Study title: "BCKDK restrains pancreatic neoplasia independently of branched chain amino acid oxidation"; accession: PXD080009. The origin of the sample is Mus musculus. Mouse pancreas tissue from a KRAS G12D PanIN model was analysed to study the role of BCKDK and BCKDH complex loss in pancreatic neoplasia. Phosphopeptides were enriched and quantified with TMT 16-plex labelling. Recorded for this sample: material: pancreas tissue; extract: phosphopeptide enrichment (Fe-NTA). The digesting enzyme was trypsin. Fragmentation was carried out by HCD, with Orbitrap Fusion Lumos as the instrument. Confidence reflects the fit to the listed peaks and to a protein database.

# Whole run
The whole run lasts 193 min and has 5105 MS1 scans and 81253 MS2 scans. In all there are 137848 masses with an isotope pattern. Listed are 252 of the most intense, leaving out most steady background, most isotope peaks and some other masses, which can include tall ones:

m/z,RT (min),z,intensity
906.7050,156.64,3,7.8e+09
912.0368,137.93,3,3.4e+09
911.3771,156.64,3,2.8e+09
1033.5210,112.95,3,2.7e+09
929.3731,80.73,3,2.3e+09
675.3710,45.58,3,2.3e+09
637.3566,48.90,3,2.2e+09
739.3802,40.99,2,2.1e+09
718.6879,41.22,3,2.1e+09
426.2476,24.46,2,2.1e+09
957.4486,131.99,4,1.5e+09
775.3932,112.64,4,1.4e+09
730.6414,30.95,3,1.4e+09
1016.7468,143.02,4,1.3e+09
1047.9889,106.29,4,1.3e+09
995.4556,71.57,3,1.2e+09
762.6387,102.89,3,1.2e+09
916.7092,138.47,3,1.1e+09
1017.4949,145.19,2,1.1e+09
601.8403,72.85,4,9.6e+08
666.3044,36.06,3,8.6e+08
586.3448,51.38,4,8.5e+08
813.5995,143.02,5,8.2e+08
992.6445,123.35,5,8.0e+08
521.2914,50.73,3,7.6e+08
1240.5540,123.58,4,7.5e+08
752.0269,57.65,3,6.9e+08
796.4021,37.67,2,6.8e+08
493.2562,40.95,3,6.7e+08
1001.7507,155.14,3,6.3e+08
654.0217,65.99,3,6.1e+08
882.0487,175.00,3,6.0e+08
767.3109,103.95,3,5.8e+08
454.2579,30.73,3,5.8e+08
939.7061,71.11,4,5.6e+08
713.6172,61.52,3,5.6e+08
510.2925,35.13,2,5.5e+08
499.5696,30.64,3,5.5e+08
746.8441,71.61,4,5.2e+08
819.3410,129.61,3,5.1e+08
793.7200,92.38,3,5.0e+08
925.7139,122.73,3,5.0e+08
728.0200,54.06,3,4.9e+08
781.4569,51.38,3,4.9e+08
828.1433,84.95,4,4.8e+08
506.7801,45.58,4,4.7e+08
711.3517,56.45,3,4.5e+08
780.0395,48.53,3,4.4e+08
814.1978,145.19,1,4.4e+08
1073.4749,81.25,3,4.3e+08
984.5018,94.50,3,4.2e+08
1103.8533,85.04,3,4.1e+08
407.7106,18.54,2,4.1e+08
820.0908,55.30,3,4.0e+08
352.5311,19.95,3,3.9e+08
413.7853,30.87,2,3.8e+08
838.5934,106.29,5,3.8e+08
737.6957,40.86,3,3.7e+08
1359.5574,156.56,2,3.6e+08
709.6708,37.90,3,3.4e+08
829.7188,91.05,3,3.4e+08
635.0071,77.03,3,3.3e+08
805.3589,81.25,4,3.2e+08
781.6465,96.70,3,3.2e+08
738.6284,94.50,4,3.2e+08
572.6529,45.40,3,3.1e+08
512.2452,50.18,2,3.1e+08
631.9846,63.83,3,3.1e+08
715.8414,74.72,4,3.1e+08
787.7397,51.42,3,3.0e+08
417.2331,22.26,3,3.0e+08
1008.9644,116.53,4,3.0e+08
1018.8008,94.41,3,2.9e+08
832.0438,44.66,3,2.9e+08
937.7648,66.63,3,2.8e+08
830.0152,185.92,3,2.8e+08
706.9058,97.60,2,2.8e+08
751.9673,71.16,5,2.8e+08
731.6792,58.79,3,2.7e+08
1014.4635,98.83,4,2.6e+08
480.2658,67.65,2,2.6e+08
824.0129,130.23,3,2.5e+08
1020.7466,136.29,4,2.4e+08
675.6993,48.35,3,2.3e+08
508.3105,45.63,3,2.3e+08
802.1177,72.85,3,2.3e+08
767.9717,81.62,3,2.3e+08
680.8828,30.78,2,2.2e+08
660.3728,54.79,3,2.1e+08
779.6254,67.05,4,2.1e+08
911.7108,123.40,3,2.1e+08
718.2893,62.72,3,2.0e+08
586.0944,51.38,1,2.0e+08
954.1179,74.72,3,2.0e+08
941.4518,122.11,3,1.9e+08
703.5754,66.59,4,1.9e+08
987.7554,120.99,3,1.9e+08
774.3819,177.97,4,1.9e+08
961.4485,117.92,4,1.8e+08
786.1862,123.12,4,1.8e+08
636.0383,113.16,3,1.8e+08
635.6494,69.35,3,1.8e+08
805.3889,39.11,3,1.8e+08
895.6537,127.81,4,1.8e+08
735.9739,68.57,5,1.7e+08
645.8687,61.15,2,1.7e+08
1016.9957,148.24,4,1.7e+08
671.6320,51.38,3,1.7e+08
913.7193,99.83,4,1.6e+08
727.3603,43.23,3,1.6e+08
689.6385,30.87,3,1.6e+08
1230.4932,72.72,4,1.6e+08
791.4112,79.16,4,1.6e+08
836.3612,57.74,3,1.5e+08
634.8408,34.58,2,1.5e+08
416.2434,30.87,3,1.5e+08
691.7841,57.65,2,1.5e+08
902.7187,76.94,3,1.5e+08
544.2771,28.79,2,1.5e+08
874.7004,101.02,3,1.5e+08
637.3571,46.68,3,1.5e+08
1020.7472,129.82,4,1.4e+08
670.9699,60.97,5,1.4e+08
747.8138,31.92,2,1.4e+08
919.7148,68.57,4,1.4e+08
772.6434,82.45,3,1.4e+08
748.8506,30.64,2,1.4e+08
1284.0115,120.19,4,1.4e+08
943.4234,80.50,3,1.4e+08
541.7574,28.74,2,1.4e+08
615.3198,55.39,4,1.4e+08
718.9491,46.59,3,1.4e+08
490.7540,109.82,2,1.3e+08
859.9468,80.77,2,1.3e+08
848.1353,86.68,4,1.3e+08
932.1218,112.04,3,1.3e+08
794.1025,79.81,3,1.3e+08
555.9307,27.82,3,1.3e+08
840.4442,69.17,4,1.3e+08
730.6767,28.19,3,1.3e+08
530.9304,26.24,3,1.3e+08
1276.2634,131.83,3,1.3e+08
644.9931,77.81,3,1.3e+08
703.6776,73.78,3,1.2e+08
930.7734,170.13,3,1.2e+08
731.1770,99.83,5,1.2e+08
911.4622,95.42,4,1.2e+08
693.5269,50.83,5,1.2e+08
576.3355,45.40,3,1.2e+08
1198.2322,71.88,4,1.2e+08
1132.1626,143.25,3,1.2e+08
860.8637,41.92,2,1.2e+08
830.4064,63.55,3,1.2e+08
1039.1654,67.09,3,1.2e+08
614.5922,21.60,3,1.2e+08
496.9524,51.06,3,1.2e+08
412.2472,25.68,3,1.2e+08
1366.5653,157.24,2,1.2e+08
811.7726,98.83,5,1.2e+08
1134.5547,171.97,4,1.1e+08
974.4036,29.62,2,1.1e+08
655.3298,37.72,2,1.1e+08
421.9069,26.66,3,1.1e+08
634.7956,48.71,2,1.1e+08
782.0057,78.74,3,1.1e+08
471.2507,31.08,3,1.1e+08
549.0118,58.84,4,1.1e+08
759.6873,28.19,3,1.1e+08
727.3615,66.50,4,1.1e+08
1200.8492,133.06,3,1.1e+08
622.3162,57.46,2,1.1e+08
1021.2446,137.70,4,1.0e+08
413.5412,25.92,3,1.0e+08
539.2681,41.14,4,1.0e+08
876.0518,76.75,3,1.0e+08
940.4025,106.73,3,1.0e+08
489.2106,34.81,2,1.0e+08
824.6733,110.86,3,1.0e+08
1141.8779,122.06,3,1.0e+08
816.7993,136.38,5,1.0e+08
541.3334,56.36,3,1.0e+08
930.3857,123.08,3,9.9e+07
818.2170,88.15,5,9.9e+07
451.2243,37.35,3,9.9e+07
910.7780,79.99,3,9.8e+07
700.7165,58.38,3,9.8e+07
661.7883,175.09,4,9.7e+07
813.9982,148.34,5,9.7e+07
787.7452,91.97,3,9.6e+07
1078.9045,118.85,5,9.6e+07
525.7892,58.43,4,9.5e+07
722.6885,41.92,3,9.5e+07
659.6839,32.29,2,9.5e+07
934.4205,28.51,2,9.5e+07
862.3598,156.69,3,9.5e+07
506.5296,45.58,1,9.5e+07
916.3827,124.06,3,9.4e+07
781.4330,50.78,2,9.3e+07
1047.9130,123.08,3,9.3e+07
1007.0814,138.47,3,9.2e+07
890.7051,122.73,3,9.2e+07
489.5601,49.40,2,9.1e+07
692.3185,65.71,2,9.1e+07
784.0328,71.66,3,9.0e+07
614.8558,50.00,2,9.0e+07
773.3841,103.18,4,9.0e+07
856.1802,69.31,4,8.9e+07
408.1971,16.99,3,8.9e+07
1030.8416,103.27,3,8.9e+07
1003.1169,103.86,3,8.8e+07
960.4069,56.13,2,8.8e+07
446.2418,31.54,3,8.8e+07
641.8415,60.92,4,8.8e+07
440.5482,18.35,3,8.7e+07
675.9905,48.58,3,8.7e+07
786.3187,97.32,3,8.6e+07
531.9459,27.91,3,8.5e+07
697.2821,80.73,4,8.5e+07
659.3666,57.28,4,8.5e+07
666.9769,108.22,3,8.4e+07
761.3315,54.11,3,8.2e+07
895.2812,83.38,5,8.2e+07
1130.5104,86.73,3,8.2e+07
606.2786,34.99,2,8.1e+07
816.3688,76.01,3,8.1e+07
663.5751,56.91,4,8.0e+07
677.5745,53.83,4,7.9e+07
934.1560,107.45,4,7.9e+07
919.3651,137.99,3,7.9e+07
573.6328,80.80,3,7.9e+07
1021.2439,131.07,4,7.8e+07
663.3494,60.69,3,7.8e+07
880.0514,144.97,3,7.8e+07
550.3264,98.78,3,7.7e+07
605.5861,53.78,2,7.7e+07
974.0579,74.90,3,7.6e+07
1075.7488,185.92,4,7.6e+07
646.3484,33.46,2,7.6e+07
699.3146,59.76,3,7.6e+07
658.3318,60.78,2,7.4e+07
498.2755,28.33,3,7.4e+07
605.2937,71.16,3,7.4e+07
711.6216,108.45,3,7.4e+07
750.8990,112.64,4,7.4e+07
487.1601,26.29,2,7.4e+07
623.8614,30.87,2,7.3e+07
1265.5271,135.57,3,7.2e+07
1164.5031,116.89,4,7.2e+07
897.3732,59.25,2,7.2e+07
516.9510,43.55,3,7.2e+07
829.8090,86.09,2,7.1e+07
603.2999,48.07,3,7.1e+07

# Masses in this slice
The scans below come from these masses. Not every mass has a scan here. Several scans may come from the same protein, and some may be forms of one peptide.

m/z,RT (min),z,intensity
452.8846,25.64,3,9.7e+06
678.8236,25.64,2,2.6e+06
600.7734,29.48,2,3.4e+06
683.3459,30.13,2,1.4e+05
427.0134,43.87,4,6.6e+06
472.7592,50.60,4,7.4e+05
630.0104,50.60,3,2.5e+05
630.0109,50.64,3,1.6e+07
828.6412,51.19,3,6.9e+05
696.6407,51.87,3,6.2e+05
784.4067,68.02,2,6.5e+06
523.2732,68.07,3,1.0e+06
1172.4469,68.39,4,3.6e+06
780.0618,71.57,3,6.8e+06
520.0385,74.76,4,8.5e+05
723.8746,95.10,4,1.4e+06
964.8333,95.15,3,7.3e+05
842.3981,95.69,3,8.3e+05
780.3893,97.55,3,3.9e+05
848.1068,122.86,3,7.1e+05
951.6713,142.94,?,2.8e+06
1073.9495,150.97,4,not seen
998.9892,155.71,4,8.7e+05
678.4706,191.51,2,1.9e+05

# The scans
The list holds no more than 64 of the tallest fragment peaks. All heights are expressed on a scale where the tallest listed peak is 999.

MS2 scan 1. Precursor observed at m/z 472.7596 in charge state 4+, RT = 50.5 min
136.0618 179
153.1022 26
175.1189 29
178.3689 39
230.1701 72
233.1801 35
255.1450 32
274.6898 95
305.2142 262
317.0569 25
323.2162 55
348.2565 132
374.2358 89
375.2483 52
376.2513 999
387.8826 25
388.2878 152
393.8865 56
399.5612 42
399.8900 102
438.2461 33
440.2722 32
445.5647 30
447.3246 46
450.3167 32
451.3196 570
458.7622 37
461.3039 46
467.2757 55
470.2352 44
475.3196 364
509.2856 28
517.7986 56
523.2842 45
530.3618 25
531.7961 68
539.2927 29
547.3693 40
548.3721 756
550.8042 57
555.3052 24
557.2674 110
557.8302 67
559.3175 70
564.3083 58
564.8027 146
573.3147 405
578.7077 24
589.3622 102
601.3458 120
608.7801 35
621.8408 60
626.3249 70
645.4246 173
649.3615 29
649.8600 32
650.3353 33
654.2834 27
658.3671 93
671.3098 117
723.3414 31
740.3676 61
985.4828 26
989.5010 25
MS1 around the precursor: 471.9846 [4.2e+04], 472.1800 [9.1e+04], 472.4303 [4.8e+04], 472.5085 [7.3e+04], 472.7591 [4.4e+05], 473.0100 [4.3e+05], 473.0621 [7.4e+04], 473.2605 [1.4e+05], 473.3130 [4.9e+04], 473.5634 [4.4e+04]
Fragment matches:
- y2 2+, 274.6898
- cleaved tag, 305.2142
- y3 2+, 323.2162
- a1, 348.2565
- b1, 376.2513
- a2, 447.3246
- y1, 451.3196
- b6-NH3 2+, 458.7622
- b6 2+, 467.2757
- b2, 475.3196
- b7-NH3 2+, 523.2842
- y2-H2O, 530.3618
- b7 2+, 531.7961
- y2, 548.3721
- y7-H3PO4 2+, 557.8302
- b8-H3PO4 2+, 573.3147
- b3, 589.3622
- y8-H3PO4 2+, 601.3458
- b9-H3PO4 2+, 621.8408
- y3, 645.4246
- y8 2+, 650.3353
- y9-H3PO4 2+, 658.3671
Leading candidate: [TMTpro]-AVNSTRET[Phospho]PPK[TMTpro]
Match probability: 98%

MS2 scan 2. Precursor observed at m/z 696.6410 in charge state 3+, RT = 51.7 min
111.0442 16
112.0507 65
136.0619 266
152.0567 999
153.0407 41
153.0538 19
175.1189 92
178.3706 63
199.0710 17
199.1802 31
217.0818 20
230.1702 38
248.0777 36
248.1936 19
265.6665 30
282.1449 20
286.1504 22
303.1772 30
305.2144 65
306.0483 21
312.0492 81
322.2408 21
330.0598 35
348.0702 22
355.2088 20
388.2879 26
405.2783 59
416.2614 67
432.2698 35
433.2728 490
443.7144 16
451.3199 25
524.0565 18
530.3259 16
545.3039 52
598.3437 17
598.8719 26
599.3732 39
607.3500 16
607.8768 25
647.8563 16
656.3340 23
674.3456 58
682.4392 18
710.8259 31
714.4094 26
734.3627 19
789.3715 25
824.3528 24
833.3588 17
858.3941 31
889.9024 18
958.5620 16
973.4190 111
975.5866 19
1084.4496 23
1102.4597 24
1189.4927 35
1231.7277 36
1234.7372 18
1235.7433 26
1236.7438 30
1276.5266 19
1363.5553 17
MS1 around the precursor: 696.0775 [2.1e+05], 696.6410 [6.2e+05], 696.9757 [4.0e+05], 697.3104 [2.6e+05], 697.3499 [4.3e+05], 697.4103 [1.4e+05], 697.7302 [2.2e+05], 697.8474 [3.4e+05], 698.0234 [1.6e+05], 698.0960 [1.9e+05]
Fragment matches:
- y1, 175.1189
- internal PPS, 282.1449
- y2-NH3, 286.1504
- y2, 303.1772
- cleaved tag, 305.2144
- a1, 405.2783
- y3, 416.2614
- b1, 433.2728
- b2, 530.3259
- y4, 545.3039
- y5-H2O, 656.3340
- y5, 674.3456
- b4, 714.4094
- y6, 789.3715
- y7-H3PO4, 858.3941
- y8-H3PO4, 973.4190
- y9-H3PO4, 1102.4597
- y10-H3PO4, 1189.4927
- y11-H3PO4, 1276.5266
- y12-H3PO4, 1363.5553
Leading candidate: [TMTpro]-QPPSSSEDS[Phospho]DEELQR
Match probability: 95%

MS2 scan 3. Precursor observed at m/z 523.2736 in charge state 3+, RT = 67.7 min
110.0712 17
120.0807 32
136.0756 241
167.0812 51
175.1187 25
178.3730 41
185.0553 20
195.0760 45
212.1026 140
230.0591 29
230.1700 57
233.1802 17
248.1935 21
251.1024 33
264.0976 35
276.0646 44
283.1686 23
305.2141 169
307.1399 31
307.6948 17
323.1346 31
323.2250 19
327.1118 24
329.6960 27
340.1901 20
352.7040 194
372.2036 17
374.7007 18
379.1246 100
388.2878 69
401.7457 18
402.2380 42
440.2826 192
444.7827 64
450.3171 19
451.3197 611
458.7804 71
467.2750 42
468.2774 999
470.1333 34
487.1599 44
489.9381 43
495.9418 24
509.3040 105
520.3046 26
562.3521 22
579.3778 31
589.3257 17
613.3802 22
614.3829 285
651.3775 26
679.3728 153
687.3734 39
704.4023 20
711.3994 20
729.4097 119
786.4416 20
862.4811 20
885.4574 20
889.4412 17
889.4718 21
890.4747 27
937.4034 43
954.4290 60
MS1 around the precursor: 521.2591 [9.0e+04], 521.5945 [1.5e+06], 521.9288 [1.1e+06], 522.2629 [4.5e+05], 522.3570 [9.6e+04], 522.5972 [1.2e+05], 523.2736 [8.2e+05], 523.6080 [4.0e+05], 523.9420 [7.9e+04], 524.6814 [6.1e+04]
Fragment matches:
- Imm-Y, 136.0756
- internal PN, 212.1026
- internal C[Carbamidomethyl]D, 276.0646
- cleaved tag, 305.2141
- y2 2+, 307.6948
- a1, 440.2826
- y1, 451.3197
- b1, 468.2774
- internal PNC[Carbamidomethyl]D, 487.1599
- y2, 614.3829
- a3, 651.3775
- b3, 679.3728
- y3-H2O, 711.3994
- y3, 729.4097
- y4, 889.4412
- b5-NH3, 937.4034
- b5, 954.4290
Leading candidate: [TMTpro]-YPNC[Carbamidomethyl]DYK[TMTpro]
Match probability: 99%

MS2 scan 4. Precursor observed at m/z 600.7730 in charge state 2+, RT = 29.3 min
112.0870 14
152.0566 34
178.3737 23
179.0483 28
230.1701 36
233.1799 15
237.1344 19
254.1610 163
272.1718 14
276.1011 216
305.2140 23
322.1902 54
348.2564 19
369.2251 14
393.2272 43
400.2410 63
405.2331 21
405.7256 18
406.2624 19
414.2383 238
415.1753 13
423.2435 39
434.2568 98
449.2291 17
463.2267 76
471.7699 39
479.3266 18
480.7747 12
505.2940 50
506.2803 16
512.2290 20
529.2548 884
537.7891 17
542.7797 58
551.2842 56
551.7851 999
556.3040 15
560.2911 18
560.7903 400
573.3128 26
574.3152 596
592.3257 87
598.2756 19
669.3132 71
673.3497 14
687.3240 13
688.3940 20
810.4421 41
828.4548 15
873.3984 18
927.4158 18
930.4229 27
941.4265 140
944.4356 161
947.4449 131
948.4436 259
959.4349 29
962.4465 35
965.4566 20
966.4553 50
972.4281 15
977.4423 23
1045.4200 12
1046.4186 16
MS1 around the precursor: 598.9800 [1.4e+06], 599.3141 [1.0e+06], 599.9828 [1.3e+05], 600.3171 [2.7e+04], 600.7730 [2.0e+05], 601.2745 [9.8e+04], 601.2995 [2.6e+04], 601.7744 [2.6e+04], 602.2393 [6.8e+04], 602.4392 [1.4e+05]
Fragment matches:
- Imm-R-NH3, 112.0870
- y1, 179.0483
- internal PR, 254.1610
- y2, 276.1011
- cleaved tag, 305.2140
- a1, 406.2624
- b5-H3PO4 2+, 414.2383
- y3-NH3, 415.1753
- b1, 434.2568
- b5 2+, 463.2267
- b2, 505.2940
- y4-NH3, 512.2290
- y4, 529.2548
- prec-H3PO4 2+, 551.7851
- b3-H3PO4, 574.3152
- y5-H3PO4, 598.2756
- y6-H3PO4, 669.3132
Leading candidate: [TMTpro]-EAS[Phospho]PRPC[Carbamidomethyl]
Match probability: 98%

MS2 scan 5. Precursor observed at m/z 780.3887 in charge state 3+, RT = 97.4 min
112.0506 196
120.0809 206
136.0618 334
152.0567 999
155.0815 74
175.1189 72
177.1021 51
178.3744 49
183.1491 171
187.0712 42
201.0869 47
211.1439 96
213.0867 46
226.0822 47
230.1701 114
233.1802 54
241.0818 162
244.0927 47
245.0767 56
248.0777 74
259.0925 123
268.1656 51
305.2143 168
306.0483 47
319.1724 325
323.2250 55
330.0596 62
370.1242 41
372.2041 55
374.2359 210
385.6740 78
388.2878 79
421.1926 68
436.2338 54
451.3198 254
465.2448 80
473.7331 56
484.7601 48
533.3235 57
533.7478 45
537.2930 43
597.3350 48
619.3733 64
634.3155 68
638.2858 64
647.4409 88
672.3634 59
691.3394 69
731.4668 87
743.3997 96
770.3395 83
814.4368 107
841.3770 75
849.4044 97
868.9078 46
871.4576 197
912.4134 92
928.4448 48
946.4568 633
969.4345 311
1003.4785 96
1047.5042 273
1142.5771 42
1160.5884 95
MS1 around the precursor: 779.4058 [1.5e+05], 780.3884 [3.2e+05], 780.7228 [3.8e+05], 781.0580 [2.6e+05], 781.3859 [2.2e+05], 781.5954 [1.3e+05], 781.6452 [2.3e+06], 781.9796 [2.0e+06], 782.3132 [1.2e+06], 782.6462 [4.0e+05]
Fragment matches:
- y1, 175.1189
- internal GPL, 268.1656
- cleaved tag, 305.2143
- y3, 319.1724
- y9 2+, 473.7331
- y6, 634.3155
- b3-H2O, 638.2858
- b5-H3PO4, 672.3634
- b6-H3PO4, 743.3997
- b5, 770.3395
- b7-H3PO4, 814.4368
- b6, 841.3770
- y8, 849.4044
- b8-H3PO4, 871.4576
- b7, 912.4134
- y9-H2O, 928.4448
- y9, 946.4568
- b8, 969.4345
- y10, 1047.5042
- y11-H2O, 1142.5771
- y11, 1160.5884
Leading candidate: [TMTpro]-S[Phospho]PSGGAAGPLLTPSQSLDGSR
Match probability: 98%

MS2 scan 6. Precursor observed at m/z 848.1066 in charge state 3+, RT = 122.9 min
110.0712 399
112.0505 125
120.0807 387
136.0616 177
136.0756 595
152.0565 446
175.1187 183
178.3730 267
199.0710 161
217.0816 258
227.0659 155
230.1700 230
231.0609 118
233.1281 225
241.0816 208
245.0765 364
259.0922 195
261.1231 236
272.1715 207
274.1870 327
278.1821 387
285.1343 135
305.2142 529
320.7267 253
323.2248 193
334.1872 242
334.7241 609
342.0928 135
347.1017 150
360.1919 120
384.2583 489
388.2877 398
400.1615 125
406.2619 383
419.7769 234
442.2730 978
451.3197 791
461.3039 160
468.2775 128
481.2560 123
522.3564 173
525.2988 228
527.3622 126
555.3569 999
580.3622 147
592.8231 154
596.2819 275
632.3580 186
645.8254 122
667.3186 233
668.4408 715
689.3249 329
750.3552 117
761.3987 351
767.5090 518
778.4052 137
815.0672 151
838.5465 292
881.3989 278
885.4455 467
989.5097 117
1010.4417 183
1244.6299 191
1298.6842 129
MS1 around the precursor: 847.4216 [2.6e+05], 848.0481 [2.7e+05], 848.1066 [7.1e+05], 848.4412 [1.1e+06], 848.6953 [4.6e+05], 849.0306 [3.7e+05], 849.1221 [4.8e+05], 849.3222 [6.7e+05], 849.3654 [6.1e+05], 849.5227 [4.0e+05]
Fragment matches:
- Imm-H, 110.0712
- Imm-F, 120.0807
- Imm-Y, 136.0756
- internal PY-CO, 233.1281
- internal PY, 261.1231
- b2 2+, 278.1821
- internal HF, 285.1343
- cleaved tag, 305.2142
- internal PVH, 334.1872
- b3 2+, 334.7241
- internal C[Carbamidomethyl]EG, 347.1017
- internal PYV, 360.1919
- b4 2+, 384.2583
- internal HFD, 400.1615
- b5 2+, 419.7769
- b1, 442.2730
- internal PVHF, 481.2560
- a2, 527.3622
- b2, 555.3569
- b8 2+, 592.8231
- internal PVHFD, 596.2819
- internal PVHFDA, 667.3186
- b3, 668.4408
- y6, 689.3249
- b4, 767.5090
- b5, 838.5465
- y8, 885.4455
- y11, 1244.6299
- b9, 1298.6842
Leading candidate: [TMTpro]-HIIVAC[Carbamidomethyl]EGNPYVPVHFDATV
Match probability: 90%

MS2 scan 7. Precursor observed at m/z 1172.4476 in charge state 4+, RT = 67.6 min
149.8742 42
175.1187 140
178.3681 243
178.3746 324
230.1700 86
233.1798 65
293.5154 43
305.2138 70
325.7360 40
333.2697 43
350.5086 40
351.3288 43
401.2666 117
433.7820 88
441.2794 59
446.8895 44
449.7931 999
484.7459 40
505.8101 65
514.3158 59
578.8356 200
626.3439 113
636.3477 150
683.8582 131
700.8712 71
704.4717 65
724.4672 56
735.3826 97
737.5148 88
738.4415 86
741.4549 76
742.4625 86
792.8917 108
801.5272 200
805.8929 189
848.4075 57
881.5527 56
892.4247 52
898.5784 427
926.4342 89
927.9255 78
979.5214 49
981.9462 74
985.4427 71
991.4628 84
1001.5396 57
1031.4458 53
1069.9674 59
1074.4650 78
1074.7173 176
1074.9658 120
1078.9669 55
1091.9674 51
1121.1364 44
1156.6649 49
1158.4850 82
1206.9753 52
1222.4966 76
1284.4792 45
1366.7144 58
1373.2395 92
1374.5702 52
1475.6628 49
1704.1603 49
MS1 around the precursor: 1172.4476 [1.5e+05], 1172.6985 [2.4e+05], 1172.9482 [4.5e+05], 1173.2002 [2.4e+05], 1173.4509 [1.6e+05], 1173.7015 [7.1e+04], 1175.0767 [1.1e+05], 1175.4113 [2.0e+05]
Fragment matches:
- y1, 175.1187
- cleaved tag, 305.2138
- y4 2+, 401.2666
- b2 2+, 433.7820
- y5-NH3 2+, 441.2794
- y5 2+, 449.7931
- b4 2+, 505.8101
- y6 2+, 514.3158
- y7 2+, 578.8356
- b7-H3PO4 2+, 626.3439
- y8 2+, 636.3477
- b8-H3PO4 2+, 683.8582
- y9 2+, 700.8712
- y3, 704.4717
- internal PPPK[TMTpro], 724.4672
- y10-H3PO4 2+, 735.3826
- b1, 737.5148
- y11-H3PO4 2+, 792.8917
- y4, 801.5272
- b10-H3PO4 2+, 805.8929
- y5-NH3, 881.5527
- y5, 898.5784
- b12-H3PO4 2+, 927.9255
- b13-H3PO4 2+, 985.4427
- y7, 1156.6649
- b16 2+, 1206.9753
- b17-H3PO4 2+, 1222.4966
- b8-H3PO4, 1366.7144
Leading candidate: [TMTpro]-K[TMTpro]ESGGS[Phospho]DDEDEDDDDDES[Phospho]S[Phospho]EDS[Phospho]EDEEPPPK[TMTpro]R
Match probability: 80%
Alternatives: [TMTpro]-K[TMTpro]ES[Phospho]GGSDDEDEDDDDDES[Phospho]S[Phospho]EDS[Phospho]EDEEPPPK[TMTpro]R - 15%
The peaks do not settle the modification site.

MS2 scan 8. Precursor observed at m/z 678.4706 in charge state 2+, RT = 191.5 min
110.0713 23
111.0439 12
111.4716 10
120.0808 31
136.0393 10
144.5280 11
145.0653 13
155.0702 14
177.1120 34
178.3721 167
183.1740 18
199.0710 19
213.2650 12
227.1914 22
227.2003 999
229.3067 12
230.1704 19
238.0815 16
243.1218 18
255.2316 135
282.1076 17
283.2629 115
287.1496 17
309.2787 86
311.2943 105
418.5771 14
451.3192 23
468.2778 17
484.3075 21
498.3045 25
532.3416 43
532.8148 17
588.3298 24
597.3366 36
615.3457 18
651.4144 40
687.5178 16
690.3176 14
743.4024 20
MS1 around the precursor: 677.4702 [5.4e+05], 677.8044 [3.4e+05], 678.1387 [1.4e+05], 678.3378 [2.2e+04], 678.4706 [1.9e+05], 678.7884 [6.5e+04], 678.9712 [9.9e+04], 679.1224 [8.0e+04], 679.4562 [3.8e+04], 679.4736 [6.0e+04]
Fragment matches: nothing assigned
Leading candidate: unassigned

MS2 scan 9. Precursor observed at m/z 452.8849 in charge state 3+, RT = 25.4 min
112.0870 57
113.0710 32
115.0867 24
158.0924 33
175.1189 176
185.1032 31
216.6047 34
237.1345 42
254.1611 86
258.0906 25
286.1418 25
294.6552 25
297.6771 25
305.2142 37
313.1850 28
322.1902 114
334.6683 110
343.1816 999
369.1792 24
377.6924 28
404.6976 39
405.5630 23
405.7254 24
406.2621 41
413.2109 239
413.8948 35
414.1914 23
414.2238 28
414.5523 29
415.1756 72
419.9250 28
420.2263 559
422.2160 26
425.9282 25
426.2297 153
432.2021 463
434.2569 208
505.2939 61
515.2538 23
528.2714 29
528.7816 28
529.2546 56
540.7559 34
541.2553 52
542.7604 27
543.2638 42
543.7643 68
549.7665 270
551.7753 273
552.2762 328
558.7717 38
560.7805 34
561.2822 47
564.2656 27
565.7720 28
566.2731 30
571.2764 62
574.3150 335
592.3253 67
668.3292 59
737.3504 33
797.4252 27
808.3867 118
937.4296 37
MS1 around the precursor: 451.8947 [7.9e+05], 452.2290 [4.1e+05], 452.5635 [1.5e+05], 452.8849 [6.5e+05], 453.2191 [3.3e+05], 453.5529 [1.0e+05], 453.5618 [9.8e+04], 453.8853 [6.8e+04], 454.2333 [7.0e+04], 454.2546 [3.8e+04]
Relative to scan 4, the neutral mass is about 156.10 Da heavier. Shared peaks include scan 4's b1 and b2. Shifted by that mass: scan 4's y2 to 432.2021 (y3 here).
Fragment matches:
- Imm-R-NH3, 112.0870
- y1-NH3, 158.0924
- y1, 175.1189
- y3 2+, 216.6047
- internal PR, 254.1611
- internal PC[Carbamidomethyl], 258.0906
- y4-NH3 2+, 286.1418
- y4 2+, 294.6552
- cleaved tag, 305.2142
- y5-NH3 2+, 334.6683
- y5 2+, 343.1816
- y6-H3PO4 2+, 377.6924
- a1, 406.2621
- y7-H3PO4 2+, 413.2109
- y3-H2O, 414.1914
- y3-NH3, 415.1756
- prec-H3PO4 3+, 420.2263
- y3, 432.2021
- b1, 434.2569
- b2, 505.2939
- y4-NH3, 571.2764
- b3-H3PO4, 574.3150
- y5-NH3, 668.3292
Leading candidate: [TMTpro]-EAS[Phospho]PRPC[Carbamidomethyl]R
Match probability: 99%

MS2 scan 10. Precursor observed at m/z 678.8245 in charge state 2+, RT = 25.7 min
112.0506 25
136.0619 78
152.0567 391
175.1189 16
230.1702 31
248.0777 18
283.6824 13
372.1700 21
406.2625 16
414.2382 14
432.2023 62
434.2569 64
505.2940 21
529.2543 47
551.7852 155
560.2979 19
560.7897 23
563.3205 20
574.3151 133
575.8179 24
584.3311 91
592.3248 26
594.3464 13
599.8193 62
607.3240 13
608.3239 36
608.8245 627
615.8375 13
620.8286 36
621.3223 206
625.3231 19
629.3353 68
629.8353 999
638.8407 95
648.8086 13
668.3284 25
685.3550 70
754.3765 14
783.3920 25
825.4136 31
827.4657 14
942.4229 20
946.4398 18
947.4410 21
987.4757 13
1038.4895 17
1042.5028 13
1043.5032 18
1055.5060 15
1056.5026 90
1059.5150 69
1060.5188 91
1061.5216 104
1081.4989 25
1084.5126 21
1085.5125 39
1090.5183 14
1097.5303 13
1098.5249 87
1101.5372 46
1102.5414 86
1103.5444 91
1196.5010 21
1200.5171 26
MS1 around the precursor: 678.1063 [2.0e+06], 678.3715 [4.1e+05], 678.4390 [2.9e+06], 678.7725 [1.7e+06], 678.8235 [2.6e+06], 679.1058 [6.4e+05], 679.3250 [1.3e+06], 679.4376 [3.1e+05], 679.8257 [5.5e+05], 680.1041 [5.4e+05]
Same neutral mass as scan 9, at another charge and at about the same time. Shared peaks include scan 9's b1, b2, y1 and y3.
Fragment matches:
- y1, 175.1189
- a1, 406.2625
- b5-H3PO4 2+, 414.2382
- y3, 432.2023
- b1, 434.2569
- b2, 505.2940
- b3-H3PO4, 574.3151
- prec-H3PO4 2+, 629.8353
- y5-NH3, 668.3284
- y5, 685.3550
- y6-H3PO4, 754.3765
- y7-H3PO4, 825.4136
- b5-H3PO4, 827.4657
Leading candidate: [TMTpro]-EAS[Phospho]PRPC[Carbamidomethyl]R
Match probability: 99%

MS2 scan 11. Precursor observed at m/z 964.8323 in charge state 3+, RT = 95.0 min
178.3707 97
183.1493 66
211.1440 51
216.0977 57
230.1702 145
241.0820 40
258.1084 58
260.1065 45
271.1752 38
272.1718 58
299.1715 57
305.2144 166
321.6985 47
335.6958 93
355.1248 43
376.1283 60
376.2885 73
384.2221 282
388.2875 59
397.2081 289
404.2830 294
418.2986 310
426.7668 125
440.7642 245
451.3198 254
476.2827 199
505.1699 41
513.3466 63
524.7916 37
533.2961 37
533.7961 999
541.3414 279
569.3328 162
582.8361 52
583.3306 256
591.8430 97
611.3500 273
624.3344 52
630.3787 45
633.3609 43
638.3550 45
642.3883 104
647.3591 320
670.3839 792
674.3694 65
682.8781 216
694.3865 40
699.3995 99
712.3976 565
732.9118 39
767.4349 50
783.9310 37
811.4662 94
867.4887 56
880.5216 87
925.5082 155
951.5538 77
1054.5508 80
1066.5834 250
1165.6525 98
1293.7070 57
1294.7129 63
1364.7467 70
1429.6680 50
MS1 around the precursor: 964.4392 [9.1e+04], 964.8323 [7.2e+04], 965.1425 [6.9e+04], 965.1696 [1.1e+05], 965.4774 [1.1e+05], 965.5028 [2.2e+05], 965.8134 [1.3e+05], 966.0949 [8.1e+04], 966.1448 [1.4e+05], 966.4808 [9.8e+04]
Fragment matches:
- internal PL-CO, 183.1493
- internal PL, 211.1440
- internal SQ, 216.0977
- internal QE, 258.1084
- internal VC[Carbamidomethyl], 260.1065
- b2 2+, 271.1752
- internal VQA, 299.1715
- cleaved tag, 305.2144
- b3 2+, 335.6958
- internal C[Carbamidomethyl]SQ, 376.1283
- a1, 376.2885
- b4 2+, 384.2221
- internal PLAD, 397.2081
- b1, 404.2830
- b5 2+, 440.7642
- y1, 451.3198
- b6 2+, 476.2827
- internal C[Carbamidomethyl]SQE, 505.1699
- a2, 513.3466
- b7-H2O 2+, 524.7916
- b7 2+, 533.7961
- b2, 541.3414
- b8 2+, 583.3306
- y2, 611.3500
- internal PLADVQ, 624.3344
- b9-H2O 2+, 638.3550
- a3, 642.3883
- b9 2+, 647.3591
- b3, 670.3839
- b10-NH3 2+, 674.3694
- b10 2+, 682.8781
- y3-H2O, 694.3865
- y3, 712.3976
- b4, 767.4349
- y4, 811.4662
- b5, 880.5216
- y5, 925.5082
- b6, 951.5538
- y6, 1054.5508
- b7, 1066.5834
- b8, 1165.6525
- b9, 1293.7070
- b9 M+1, 1294.7129
- b10, 1364.7467
- y9, 1429.6680
Leading candidate: [TMTpro]-VHEPLADVQAVC[Carbamidomethyl]SQENVTC[Carbamidomethyl]K[TMTpro]
Match probability: 99%

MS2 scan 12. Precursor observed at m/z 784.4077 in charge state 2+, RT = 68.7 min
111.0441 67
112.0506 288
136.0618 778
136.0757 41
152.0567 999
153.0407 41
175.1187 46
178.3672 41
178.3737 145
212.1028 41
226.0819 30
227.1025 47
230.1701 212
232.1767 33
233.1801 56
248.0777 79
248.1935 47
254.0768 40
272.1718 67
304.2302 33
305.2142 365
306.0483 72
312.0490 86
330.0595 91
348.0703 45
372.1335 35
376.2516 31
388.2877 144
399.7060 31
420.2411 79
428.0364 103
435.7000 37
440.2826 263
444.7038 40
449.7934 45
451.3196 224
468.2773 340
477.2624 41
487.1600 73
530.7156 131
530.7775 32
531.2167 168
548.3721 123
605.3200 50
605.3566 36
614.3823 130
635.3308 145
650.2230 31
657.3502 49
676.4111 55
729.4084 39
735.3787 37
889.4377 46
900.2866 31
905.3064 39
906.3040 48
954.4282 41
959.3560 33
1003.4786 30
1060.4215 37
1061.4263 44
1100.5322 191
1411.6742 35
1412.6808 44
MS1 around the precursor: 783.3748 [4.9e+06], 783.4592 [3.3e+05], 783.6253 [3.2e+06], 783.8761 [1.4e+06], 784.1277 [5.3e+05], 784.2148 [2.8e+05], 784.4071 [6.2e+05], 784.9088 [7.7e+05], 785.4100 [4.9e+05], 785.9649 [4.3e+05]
The same neutral mass as scan 3, at another charge. Shared peaks include that scan's b1, b5, y1, y2, y3 and y4.
Fragment matches:
- Imm-Y, 136.0757
- cleaved tag, 305.2142
- a1, 440.2826
- y1, 451.3196
- b1, 468.2773
- y2, 614.3823
- y3, 729.4084
- y4, 889.4377
- b5, 954.4282
- y5, 1003.4786
- y6, 1100.5322
Leading candidate: [TMTpro]-YPNC[Carbamidomethyl]DYK[TMTpro]
Match probability: 99%

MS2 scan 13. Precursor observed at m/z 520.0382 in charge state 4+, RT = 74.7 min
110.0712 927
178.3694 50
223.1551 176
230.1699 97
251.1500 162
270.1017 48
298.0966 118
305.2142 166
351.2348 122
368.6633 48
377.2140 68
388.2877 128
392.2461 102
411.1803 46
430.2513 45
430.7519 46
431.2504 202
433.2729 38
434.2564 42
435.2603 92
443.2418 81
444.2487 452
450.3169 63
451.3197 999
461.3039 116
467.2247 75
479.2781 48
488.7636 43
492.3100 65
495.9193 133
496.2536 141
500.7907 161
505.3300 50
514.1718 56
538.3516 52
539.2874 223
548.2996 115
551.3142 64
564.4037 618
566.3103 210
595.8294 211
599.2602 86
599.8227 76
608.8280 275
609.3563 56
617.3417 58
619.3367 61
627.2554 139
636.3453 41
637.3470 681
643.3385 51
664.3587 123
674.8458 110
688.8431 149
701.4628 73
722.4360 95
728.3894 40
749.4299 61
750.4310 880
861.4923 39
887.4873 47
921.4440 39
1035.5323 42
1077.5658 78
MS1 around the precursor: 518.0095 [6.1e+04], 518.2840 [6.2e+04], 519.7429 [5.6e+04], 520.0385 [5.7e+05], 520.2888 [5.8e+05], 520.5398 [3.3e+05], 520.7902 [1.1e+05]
Fragment matches:
- Imm-H, 110.0712
- internal LH-CO, 223.1551
- internal LH, 251.1500
- internal C[Carbamidomethyl]H-CO, 270.1017
- internal C[Carbamidomethyl]H, 298.0966
- cleaved tag, 305.2142
- y3 2+, 351.2348
- b1, 392.2461
- internal C[Carbamidomethyl]HL, 411.1803
- y4 2+, 431.2504
- y8 3+, 443.2418
- b6 2+, 444.2487
- y1, 451.3197
- internal HITD, 467.2247
- b2, 479.2781
- y5 2+, 488.7636
- b7 2+, 500.7907
- internal TDC[Carbamidomethyl]H, 514.1718
- y6 2+, 539.2874
- b3-H2O, 548.2996
- b8 2+, 551.3142
- y2, 564.4037
- b3, 566.3103
- y7 2+, 595.8294
- b9-H2O 2+, 599.8227
- b9 2+, 608.8280
- a4, 609.3563
- b4-H2O, 619.3367
- b4, 637.3470
- y8 2+, 664.3587
- b10 2+, 688.8431
- y3, 701.4628
- a5, 722.4360
- b5, 750.4310
- y4, 861.4923
- b6, 887.4873
- y6, 1077.5658
Leading candidate: [TMTpro]-SSSALHITDC[Carbamidomethyl]HLK[TMTpro]
Match probability: 99%

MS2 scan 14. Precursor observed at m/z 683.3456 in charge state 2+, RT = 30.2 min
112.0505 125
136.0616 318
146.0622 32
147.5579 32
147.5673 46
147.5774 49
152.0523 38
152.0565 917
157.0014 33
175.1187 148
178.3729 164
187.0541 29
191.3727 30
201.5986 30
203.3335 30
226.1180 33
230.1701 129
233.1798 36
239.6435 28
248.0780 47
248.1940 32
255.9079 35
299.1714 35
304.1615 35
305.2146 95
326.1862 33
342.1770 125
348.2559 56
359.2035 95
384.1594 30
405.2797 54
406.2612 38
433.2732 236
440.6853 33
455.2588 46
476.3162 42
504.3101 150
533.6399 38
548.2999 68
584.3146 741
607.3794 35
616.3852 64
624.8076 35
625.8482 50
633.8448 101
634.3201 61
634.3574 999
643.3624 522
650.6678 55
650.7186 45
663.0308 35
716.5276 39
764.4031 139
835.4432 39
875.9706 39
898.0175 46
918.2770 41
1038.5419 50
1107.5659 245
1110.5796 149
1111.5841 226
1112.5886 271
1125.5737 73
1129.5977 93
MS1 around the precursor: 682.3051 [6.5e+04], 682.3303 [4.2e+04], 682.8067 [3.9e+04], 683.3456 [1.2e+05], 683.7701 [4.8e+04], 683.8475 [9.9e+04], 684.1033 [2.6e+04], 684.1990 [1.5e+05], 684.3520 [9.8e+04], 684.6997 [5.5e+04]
Fragment matches:
- y1, 175.1187
- cleaved tag, 305.2146
- y3-NH3, 342.1770
- y3, 359.2035
- a1, 405.2797
- b1, 433.2732
- a2, 476.3162
- b2, 504.3101
- y5, 584.3146
- prec-H3PO4 2+, 634.3574
- y7-H3PO4, 764.4031
- y8-H3PO4, 835.4432
Leading candidate: [TMTpro]-QAPT[Phospho]PQPSR
Match probability: 98%

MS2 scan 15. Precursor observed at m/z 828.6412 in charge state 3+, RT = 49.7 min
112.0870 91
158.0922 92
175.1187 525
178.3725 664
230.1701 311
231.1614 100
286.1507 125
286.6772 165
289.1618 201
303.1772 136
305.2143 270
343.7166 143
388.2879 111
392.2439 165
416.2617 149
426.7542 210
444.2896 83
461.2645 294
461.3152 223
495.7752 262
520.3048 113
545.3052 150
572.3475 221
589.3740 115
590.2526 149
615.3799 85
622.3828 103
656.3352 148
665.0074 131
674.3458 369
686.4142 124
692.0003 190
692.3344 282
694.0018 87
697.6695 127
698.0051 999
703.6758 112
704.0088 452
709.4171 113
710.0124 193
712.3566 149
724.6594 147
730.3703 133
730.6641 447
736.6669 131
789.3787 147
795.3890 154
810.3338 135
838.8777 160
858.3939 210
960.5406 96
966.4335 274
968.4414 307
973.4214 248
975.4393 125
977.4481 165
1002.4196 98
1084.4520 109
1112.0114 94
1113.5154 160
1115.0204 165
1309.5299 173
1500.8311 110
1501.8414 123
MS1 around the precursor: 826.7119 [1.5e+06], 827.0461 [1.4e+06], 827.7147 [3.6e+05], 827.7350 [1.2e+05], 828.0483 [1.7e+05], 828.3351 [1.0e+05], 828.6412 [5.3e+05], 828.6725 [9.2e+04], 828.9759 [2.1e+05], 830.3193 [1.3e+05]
Compared with scan 2, the neutral mass is about 396.00 Da heavier. The peaks in common include that scan's y1, y2, y3, y4, y5 and y6.
Fragment matches:
- Imm-R-NH3, 112.0870
- y1-NH3, 158.0922
- y1, 175.1187
- b1 2+, 231.1614
- y2-NH3, 286.1507
- b2-NH3 2+, 286.6772
- y2, 303.1772
- cleaved tag, 305.2143
- b3 2+, 343.7166
- b4 2+, 392.2439
- y3, 416.2617
- b5-H3PO4 2+, 426.7542
- b1, 461.3152
- y4, 545.3052
- b2-NH3, 572.3475
- b2, 589.3740
- y5-H2O, 656.3352
- y5, 674.3458
- y6, 789.3787
- y7-H3PO4, 858.3939
- y8-H3PO4, 973.4214
Leading candidate: [TMTpro]-RQPPS[Phospho]S[Phospho]S[Phospho]EDS[Phospho]DEELQR
Match probability: 99%

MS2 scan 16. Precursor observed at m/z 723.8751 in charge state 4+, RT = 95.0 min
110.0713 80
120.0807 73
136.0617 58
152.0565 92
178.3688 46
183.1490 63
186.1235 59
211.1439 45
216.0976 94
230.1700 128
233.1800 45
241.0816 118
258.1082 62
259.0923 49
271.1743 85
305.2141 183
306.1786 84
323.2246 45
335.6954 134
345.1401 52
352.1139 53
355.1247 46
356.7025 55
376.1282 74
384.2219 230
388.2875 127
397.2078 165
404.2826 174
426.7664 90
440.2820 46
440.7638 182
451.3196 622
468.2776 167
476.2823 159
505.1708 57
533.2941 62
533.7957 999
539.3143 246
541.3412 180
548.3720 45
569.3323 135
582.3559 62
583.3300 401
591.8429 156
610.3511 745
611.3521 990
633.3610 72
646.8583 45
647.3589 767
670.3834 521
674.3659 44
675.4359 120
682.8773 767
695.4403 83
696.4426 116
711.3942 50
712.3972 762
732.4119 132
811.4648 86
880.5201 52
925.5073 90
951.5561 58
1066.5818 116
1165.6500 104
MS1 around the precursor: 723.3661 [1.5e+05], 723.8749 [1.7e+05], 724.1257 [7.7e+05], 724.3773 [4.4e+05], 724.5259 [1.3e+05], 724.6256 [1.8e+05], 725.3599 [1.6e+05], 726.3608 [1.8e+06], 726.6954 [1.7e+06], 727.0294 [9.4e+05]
The same neutral mass as scan 11, in a different charge state and at about the same time. Shared peaks include scan 11's b8 2+, b9 2+, b10 2+, y1, y2, y3, y4 and y5.
Fragment matches:
- Imm-H, 110.0713
- internal PL-CO, 183.1490
- internal PL, 211.1439
- internal SQ, 216.0976
- internal QE, 258.1082
- b2 2+, 271.1743
- cleaved tag, 305.2141
- y2 2+, 306.1786
- b3 2+, 335.6954
- internal SQE, 345.1401
- y3 2+, 356.7025
- internal C[Carbamidomethyl]SQ, 376.1282
- b4 2+, 384.2219
- internal PLAD, 397.2078
- b1, 404.2826
- b5 2+, 440.7638
- y1, 451.3196
- b6 2+, 476.2823
- internal C[Carbamidomethyl]SQE, 505.1708
- b7 2+, 533.7957
- b2, 541.3412
- b8 2+, 583.3300
- y2, 611.3521
- b9 2+, 647.3589
- b3, 670.3834
- b10-NH3 2+, 674.3659
- b10 2+, 682.8773
- y3, 712.3972
- b11 2+, 732.4119
- y4, 811.4648
- b5, 880.5201
- y5, 925.5073
- b6, 951.5561
- b7, 1066.5818
- b8, 1165.6500
Leading candidate: [TMTpro]-VHEPLADVQAVC[Carbamidomethyl]SQENVTC[Carbamidomethyl]K[TMTpro]
Match probability: 99%

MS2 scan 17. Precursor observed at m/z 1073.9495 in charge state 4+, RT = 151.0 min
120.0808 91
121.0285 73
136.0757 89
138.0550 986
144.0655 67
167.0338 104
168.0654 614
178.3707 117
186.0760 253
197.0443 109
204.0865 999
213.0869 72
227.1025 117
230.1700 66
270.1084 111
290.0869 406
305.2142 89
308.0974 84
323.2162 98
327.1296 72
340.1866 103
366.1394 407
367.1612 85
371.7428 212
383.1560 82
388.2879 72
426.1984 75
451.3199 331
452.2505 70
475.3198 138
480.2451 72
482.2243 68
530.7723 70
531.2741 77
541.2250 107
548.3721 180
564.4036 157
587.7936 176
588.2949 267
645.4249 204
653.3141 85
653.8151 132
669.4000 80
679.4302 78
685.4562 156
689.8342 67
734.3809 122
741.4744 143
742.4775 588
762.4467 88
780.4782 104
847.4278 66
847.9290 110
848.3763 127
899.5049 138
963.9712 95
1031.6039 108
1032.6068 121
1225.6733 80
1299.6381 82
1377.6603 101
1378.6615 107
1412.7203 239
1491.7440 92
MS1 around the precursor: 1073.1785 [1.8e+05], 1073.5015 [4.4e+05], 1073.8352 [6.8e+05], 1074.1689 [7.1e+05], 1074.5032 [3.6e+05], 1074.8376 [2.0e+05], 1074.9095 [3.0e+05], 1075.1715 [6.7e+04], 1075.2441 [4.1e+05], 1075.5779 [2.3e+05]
Fragment matches:
- cleaved tag, 305.2142
- y3 2+, 323.2162
- y4 2+, 371.7428
- y1, 451.3199
- y2, 548.3721
- y3, 645.4249
- y4, 742.4775
Leading candidate: [TMTpro]-K[TMTpro]ESGGS[Phospho]DDEDEDDDDDESSEDSEDEEPPPK[TMTpro] picked at isotope +2
Match probability: 25%
Alternatives: [TMTpro]-K[TMTpro]ES[Phospho]GGSDDEDEDDDDDESSEDSEDEEPPPK[TMTpro] picked at isotope +2 - 10%; [TMTpro]-K[TMTpro]ESGGSDDEDEDDDDDES[Phospho]SEDSEDEEPPPK[TMTpro] picked at isotope +2 - 10%; [TMTpro]-K[TMTpro]ESGGSDDEDEDDDDDESS[Phospho]EDSEDEEPPPK[TMTpro] picked at isotope +2 - 10%
The peaks do not settle the modification site.

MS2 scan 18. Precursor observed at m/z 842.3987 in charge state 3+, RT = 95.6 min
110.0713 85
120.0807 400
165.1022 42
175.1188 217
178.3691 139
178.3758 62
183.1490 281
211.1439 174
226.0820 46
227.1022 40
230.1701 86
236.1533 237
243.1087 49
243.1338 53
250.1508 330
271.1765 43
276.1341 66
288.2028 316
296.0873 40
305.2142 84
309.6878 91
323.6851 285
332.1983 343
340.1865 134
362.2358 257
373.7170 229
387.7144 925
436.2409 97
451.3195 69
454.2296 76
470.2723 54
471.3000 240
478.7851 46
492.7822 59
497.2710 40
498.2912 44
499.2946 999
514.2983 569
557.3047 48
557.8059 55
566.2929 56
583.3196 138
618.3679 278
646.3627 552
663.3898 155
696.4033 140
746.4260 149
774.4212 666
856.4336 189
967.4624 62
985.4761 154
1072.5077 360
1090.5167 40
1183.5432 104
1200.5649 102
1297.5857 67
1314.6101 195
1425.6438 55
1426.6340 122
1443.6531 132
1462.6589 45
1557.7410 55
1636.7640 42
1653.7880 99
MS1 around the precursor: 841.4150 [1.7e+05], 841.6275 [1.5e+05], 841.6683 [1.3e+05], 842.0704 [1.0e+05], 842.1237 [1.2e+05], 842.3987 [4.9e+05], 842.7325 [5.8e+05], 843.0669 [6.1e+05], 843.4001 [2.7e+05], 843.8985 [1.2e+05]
Fragment matches:
- Imm-H, 110.0713
- Imm-F, 120.0807
- y1, 175.1188
- internal PL-CO, 183.1490
- internal PL, 211.1439
- internal PE, 227.1022
- internal NQ, 243.1087
- internal LE, 243.1338
- b2 2+, 250.1508
- y2-NH3, 271.1765
- internal FQ, 276.1341
- y2, 288.2028
- cleaved tag, 305.2142
- b3 2+, 323.6851
- internal PLE, 340.1865
- b1, 362.2358
- b4 2+, 387.7144
- b5 2+, 436.2409
- internal PLEN, 454.2296
- a2, 471.3000
- b6 2+, 492.7822
- y4-NH3, 497.2710
- b2, 499.2946
- y4, 514.2983
- b7 2+, 557.3047
- b7 2+ M+1, 557.8059
- y5-H3PO4, 583.3196
- a3, 618.3679
- b3, 646.3627
- y6-H3PO4, 696.4033
- a4, 746.4260
- b4, 774.4212
- y7-H3PO4, 856.4336
- y8-H3PO4, 985.4761
- y9-H3PO4, 1072.5077
- y10-H3PO4, 1200.5649
- y11-H3PO4, 1314.6101
- y12-H3PO4, 1443.6531
- y14-H3PO4, 1653.7880
Leading candidate: [TMTpro]-GHFQPLENQSEC[Carbamidomethyl]LS[Phospho]PELR
Match probability: 99%

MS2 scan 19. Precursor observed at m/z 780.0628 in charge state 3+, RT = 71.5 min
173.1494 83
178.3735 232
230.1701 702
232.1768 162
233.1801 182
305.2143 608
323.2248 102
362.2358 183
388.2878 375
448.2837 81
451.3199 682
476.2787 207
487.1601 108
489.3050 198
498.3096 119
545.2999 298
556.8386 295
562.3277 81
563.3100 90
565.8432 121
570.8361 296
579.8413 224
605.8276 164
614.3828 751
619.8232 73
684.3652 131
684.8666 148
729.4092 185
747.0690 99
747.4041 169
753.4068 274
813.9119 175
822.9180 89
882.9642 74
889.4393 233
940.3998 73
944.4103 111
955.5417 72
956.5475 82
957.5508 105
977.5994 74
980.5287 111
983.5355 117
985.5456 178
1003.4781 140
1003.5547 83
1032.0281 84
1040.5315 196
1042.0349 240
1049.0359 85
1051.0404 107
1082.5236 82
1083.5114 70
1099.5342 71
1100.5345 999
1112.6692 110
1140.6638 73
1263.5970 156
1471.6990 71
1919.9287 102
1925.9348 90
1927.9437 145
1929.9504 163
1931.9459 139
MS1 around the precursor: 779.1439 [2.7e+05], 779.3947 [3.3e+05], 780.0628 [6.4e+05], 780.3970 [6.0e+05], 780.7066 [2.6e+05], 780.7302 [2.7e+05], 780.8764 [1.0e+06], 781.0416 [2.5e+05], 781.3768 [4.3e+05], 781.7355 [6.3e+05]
Compared with scan 12, the neutral mass is about 770.37 Da heavier. The peaks in common include that scan's y1, y2, y3, y4, y5 and y6.
Fragment matches:
- cleaved tag, 305.2143
- b1, 362.2358
- a2, 448.2837
- y1, 451.3199
- b2, 476.2787
- internal PNC[Carbamidomethyl]D, 487.1601
- b4-H3PO4 2+, 489.3050
- b3-H3PO4, 545.2999
- b5-H3PO4 2+, 570.8361
- y2, 614.3828
- b5 2+, 619.8232
- y3, 729.4092
- prec-H3PO4 3+, 747.4041
- b9-H3PO4 2+, 813.9119
- y9-H3PO4 2+, 882.9642
- y4, 889.4393
- b4-H3PO4, 977.5994
- y5, 1003.4781
- y6-H2O, 1082.5236
- y6-NH3, 1083.5114
- y6, 1100.5345
- b5-H3PO4, 1140.6638
- y7, 1263.5970
Leading candidate: [TMTpro]-GNS[Phospho]K[TMTpro]YPNC[Carbamidomethyl]DYK[TMTpro]
Match probability: 99%

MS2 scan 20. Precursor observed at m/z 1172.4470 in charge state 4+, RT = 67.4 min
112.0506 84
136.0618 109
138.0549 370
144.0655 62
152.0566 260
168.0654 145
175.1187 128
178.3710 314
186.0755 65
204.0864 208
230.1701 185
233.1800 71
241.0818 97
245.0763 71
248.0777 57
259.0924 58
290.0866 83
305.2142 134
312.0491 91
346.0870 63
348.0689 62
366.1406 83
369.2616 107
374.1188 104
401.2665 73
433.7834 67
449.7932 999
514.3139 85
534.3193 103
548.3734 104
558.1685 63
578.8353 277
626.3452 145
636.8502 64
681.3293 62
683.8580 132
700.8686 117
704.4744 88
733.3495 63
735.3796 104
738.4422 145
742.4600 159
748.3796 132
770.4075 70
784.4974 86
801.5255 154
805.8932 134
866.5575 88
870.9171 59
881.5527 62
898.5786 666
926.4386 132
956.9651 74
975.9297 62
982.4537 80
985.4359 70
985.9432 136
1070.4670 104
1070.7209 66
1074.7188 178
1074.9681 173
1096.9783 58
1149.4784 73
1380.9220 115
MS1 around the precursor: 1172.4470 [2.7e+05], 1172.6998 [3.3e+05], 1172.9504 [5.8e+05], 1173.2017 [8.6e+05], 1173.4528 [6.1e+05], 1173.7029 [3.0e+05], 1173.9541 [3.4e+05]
Fragment matches:
- y1, 175.1187
- internal EE-H2O, 241.0818
- internal DE, 245.0763
- internal EE, 259.0924
- cleaved tag, 305.2142
- internal DDD, 346.0870
- b1 2+, 369.2616
- internal EDE, 374.1188
- y4 2+, 401.2665
- b2 2+, 433.7834
- y5 2+, 449.7932
- y6 2+, 514.3139
- b5 2+, 534.3193
- y7 2+, 578.8353
- b7-H3PO4 2+, 626.3452
- b8-H3PO4 2+, 683.8580
- y9 2+, 700.8686
- y3, 704.4744
- y10-H3PO4 2+, 735.3796
- b9-H3PO4 2+, 748.3796
- y4-NH3, 784.4974
- y4, 801.5255
- b10-H3PO4 2+, 805.8932
- b2, 866.5575
- y5-NH3, 881.5527
- y5, 898.5786
- b13-H3PO4 2+, 985.4359
- b13-H3PO4 2+ M+1, 985.9432
Leading candidate: [TMTpro]-K[TMTpro]ESGGS[Phospho]DDEDEDDDDDES[Phospho]S[Phospho]EDS[Phospho]EDEEPPPK[TMTpro]R
Match probability: 80%
Alternatives: [TMTpro]-K[TMTpro]ES[Phospho]GGSDDEDEDDDDDES[Phospho]S[Phospho]EDS[Phospho]EDEEPPPK[TMTpro]R - 15%
The peaks do not settle the modification site.

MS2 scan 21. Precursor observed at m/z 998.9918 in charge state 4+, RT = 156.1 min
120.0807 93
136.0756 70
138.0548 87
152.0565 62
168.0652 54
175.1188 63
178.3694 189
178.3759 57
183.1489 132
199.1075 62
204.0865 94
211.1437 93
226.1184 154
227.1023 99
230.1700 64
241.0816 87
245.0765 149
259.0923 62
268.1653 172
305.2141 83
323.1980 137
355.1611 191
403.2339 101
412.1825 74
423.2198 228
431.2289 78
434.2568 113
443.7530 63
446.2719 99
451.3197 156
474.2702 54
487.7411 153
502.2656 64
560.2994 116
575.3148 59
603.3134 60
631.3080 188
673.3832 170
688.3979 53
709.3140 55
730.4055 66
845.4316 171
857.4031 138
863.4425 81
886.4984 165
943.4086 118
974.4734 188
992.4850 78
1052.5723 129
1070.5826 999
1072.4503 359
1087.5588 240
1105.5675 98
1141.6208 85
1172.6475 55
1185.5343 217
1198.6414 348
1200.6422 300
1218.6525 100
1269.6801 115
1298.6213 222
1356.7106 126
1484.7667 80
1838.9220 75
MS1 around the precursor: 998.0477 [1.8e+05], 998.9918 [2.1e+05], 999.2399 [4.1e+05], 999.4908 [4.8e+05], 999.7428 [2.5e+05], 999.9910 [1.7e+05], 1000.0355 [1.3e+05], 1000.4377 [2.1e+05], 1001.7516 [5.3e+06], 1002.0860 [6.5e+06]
Fragment matches:
- Imm-Y, 136.0756
- y1, 175.1188
- internal LP-CO, 183.1489
- internal PT, 199.1075
- internal LP, 211.1437
- internal PQ, 226.1184
- internal EP, 227.1023
- internal DE, 245.0765
- internal PLG, 268.1653
- cleaved tag, 305.2141
- internal EPQ, 355.1611
- internal PQEG, 412.1825
- internal PLGY, 431.2289
- b1, 434.2568
- y8 2+, 443.7530
- y4, 446.2719
- internal PLGYA, 502.2656
- b3-H3PO4, 560.2994
- y5, 575.3148
- internal PLGYAE, 631.3080
- b4-H3PO4, 673.3832
- y6, 688.3979
- b5-H3PO4, 730.4055
- b6-H3PO4, 845.4316
- y8, 886.4984
- b6, 943.4086
- b7-H3PO4, 974.4734
- y10-H2O, 1052.5723
- y10, 1070.5826
- b7, 1072.4503
- b8-H3PO4, 1087.5588
- y11, 1141.6208
- b8, 1185.5343
- y12, 1198.6414
- b9-H3PO4, 1200.6422
- y13, 1269.6801
- b9, 1298.6213
- y14, 1356.7106
- y16, 1484.7667
- y19, 1838.9220
Leading candidate: [TMTpro]-EGS[Phospho]LGDELLPLGYAEPEPQEGASAGAPSPTLELASR
Match probability: 99%

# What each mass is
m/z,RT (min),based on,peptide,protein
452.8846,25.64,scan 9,[TMTpro]-EAS[Phospho]PRPC[Carbamidomethyl]R,Custos
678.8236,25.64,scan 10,[TMTpro]-EAS[Phospho]PRPC[Carbamidomethyl]R,Custos
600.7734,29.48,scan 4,[TMTpro]-EAS[Phospho]PRPC[Carbamidomethyl],Custos
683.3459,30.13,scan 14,[TMTpro]-QAPT[Phospho]PQPSR,Custos
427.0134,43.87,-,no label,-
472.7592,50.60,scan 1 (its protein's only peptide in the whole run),[TMTpro]-AVNSTRET[Phospho]PPK[TMTpro],Hp1bp3 (rests on one peptide)
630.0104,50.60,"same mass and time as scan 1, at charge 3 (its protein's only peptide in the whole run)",[TMTpro]-AVNSTRET[Phospho]PPK[TMTpro],Hp1bp3 (rests on one peptide)
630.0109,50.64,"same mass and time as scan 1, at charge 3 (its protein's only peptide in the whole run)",[TMTpro]-AVNSTRET[Phospho]PPK[TMTpro],Hp1bp3 (rests on one peptide)
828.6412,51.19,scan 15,[TMTpro]-RQPPS[Phospho]S[Phospho]S[Phospho]EDS[Phospho]DEELQR,Custos
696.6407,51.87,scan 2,[TMTpro]-QPPSSSEDS[Phospho]DEELQR,Custos
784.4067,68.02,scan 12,[TMTpro]-YPNC[Carbamidomethyl]DYK[TMTpro],Rnase1
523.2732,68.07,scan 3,[TMTpro]-YPNC[Carbamidomethyl]DYK[TMTpro],Rnase1
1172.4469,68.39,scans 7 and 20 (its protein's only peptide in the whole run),[TMTpro]-K[TMTpro]ESGGS[Phospho]DDEDEDDDDDES[Phospho]S[Phospho]EDS[Phospho]EDEEPPPK[TMTpro]R (site uncertain),Hp1bp3 (rests on one peptide)
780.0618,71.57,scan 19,[TMTpro]-GNS[Phospho]K[TMTpro]YPNC[Carbamidomethyl]DYK[TMTpro],Rnase1
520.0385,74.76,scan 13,[TMTpro]-SSSALHITDC[Carbamidomethyl]HLK[TMTpro],Rnase1
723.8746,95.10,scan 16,[TMTpro]-VHEPLADVQAVC[Carbamidomethyl]SQENVTC[Carbamidomethyl]K[TMTpro],Rnase1
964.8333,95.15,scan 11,[TMTpro]-VHEPLADVQAVC[Carbamidomethyl]SQENVTC[Carbamidomethyl]K[TMTpro],Rnase1
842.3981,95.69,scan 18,[TMTpro]-GHFQPLENQSEC[Carbamidomethyl]LS[Phospho]PELR,Znf655
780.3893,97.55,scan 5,[TMTpro]-S[Phospho]PSGGAAGPLLTPSQSLDGSR,Kctd12
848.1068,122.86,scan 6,[TMTpro]-HIIVAC[Carbamidomethyl]EGNPYVPVHFDATV,Rnase1
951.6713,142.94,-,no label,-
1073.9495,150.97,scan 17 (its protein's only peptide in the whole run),[TMTpro]-K[TMTpro]ESGGS[Phospho]DDEDEDDDDDESSEDSEDEEPPPK[TMTpro] picked at isotope +2 (only a guess),"Hp1bp3, if the peptide is right (rests on one peptide)"
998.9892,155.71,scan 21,[TMTpro]-EGS[Phospho]LGDELLPLGYAEPEPQEGASAGAPSPTLELASR,Kctd12
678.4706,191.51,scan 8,no label,-

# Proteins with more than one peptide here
- Scans 1, 7 and 20: 2 peptides of Heterochromatin protein 1-binding protein 3 (Hp1bp3, Q3TEA8). These scans cover residues 44-54 and 426-456 of its 554 residues. Scan 17 may belong here too.
- Scans 2, 4, 9, 10, 14 and 15: 5 peptides of Protein CUSTOS (Custos, Q3UY34). These scans cover residues 55-63, 137-144 and 146-161 of its 256 residues.
- Scans 3, 6, 11, 12, 13, 16 and 19: 5 peptides of Ribonuclease pancreatic (Rnase1, P00683). These scans cover residues 72-91, 100-123 and 130-149 of its 149 residues.
- Scans 5 and 21: 2 peptides of BTB/POZ domain-containing protein KCTD12 (Kctd12, Q6WVG3). These scans cover residues 151-207 of its 327 residues.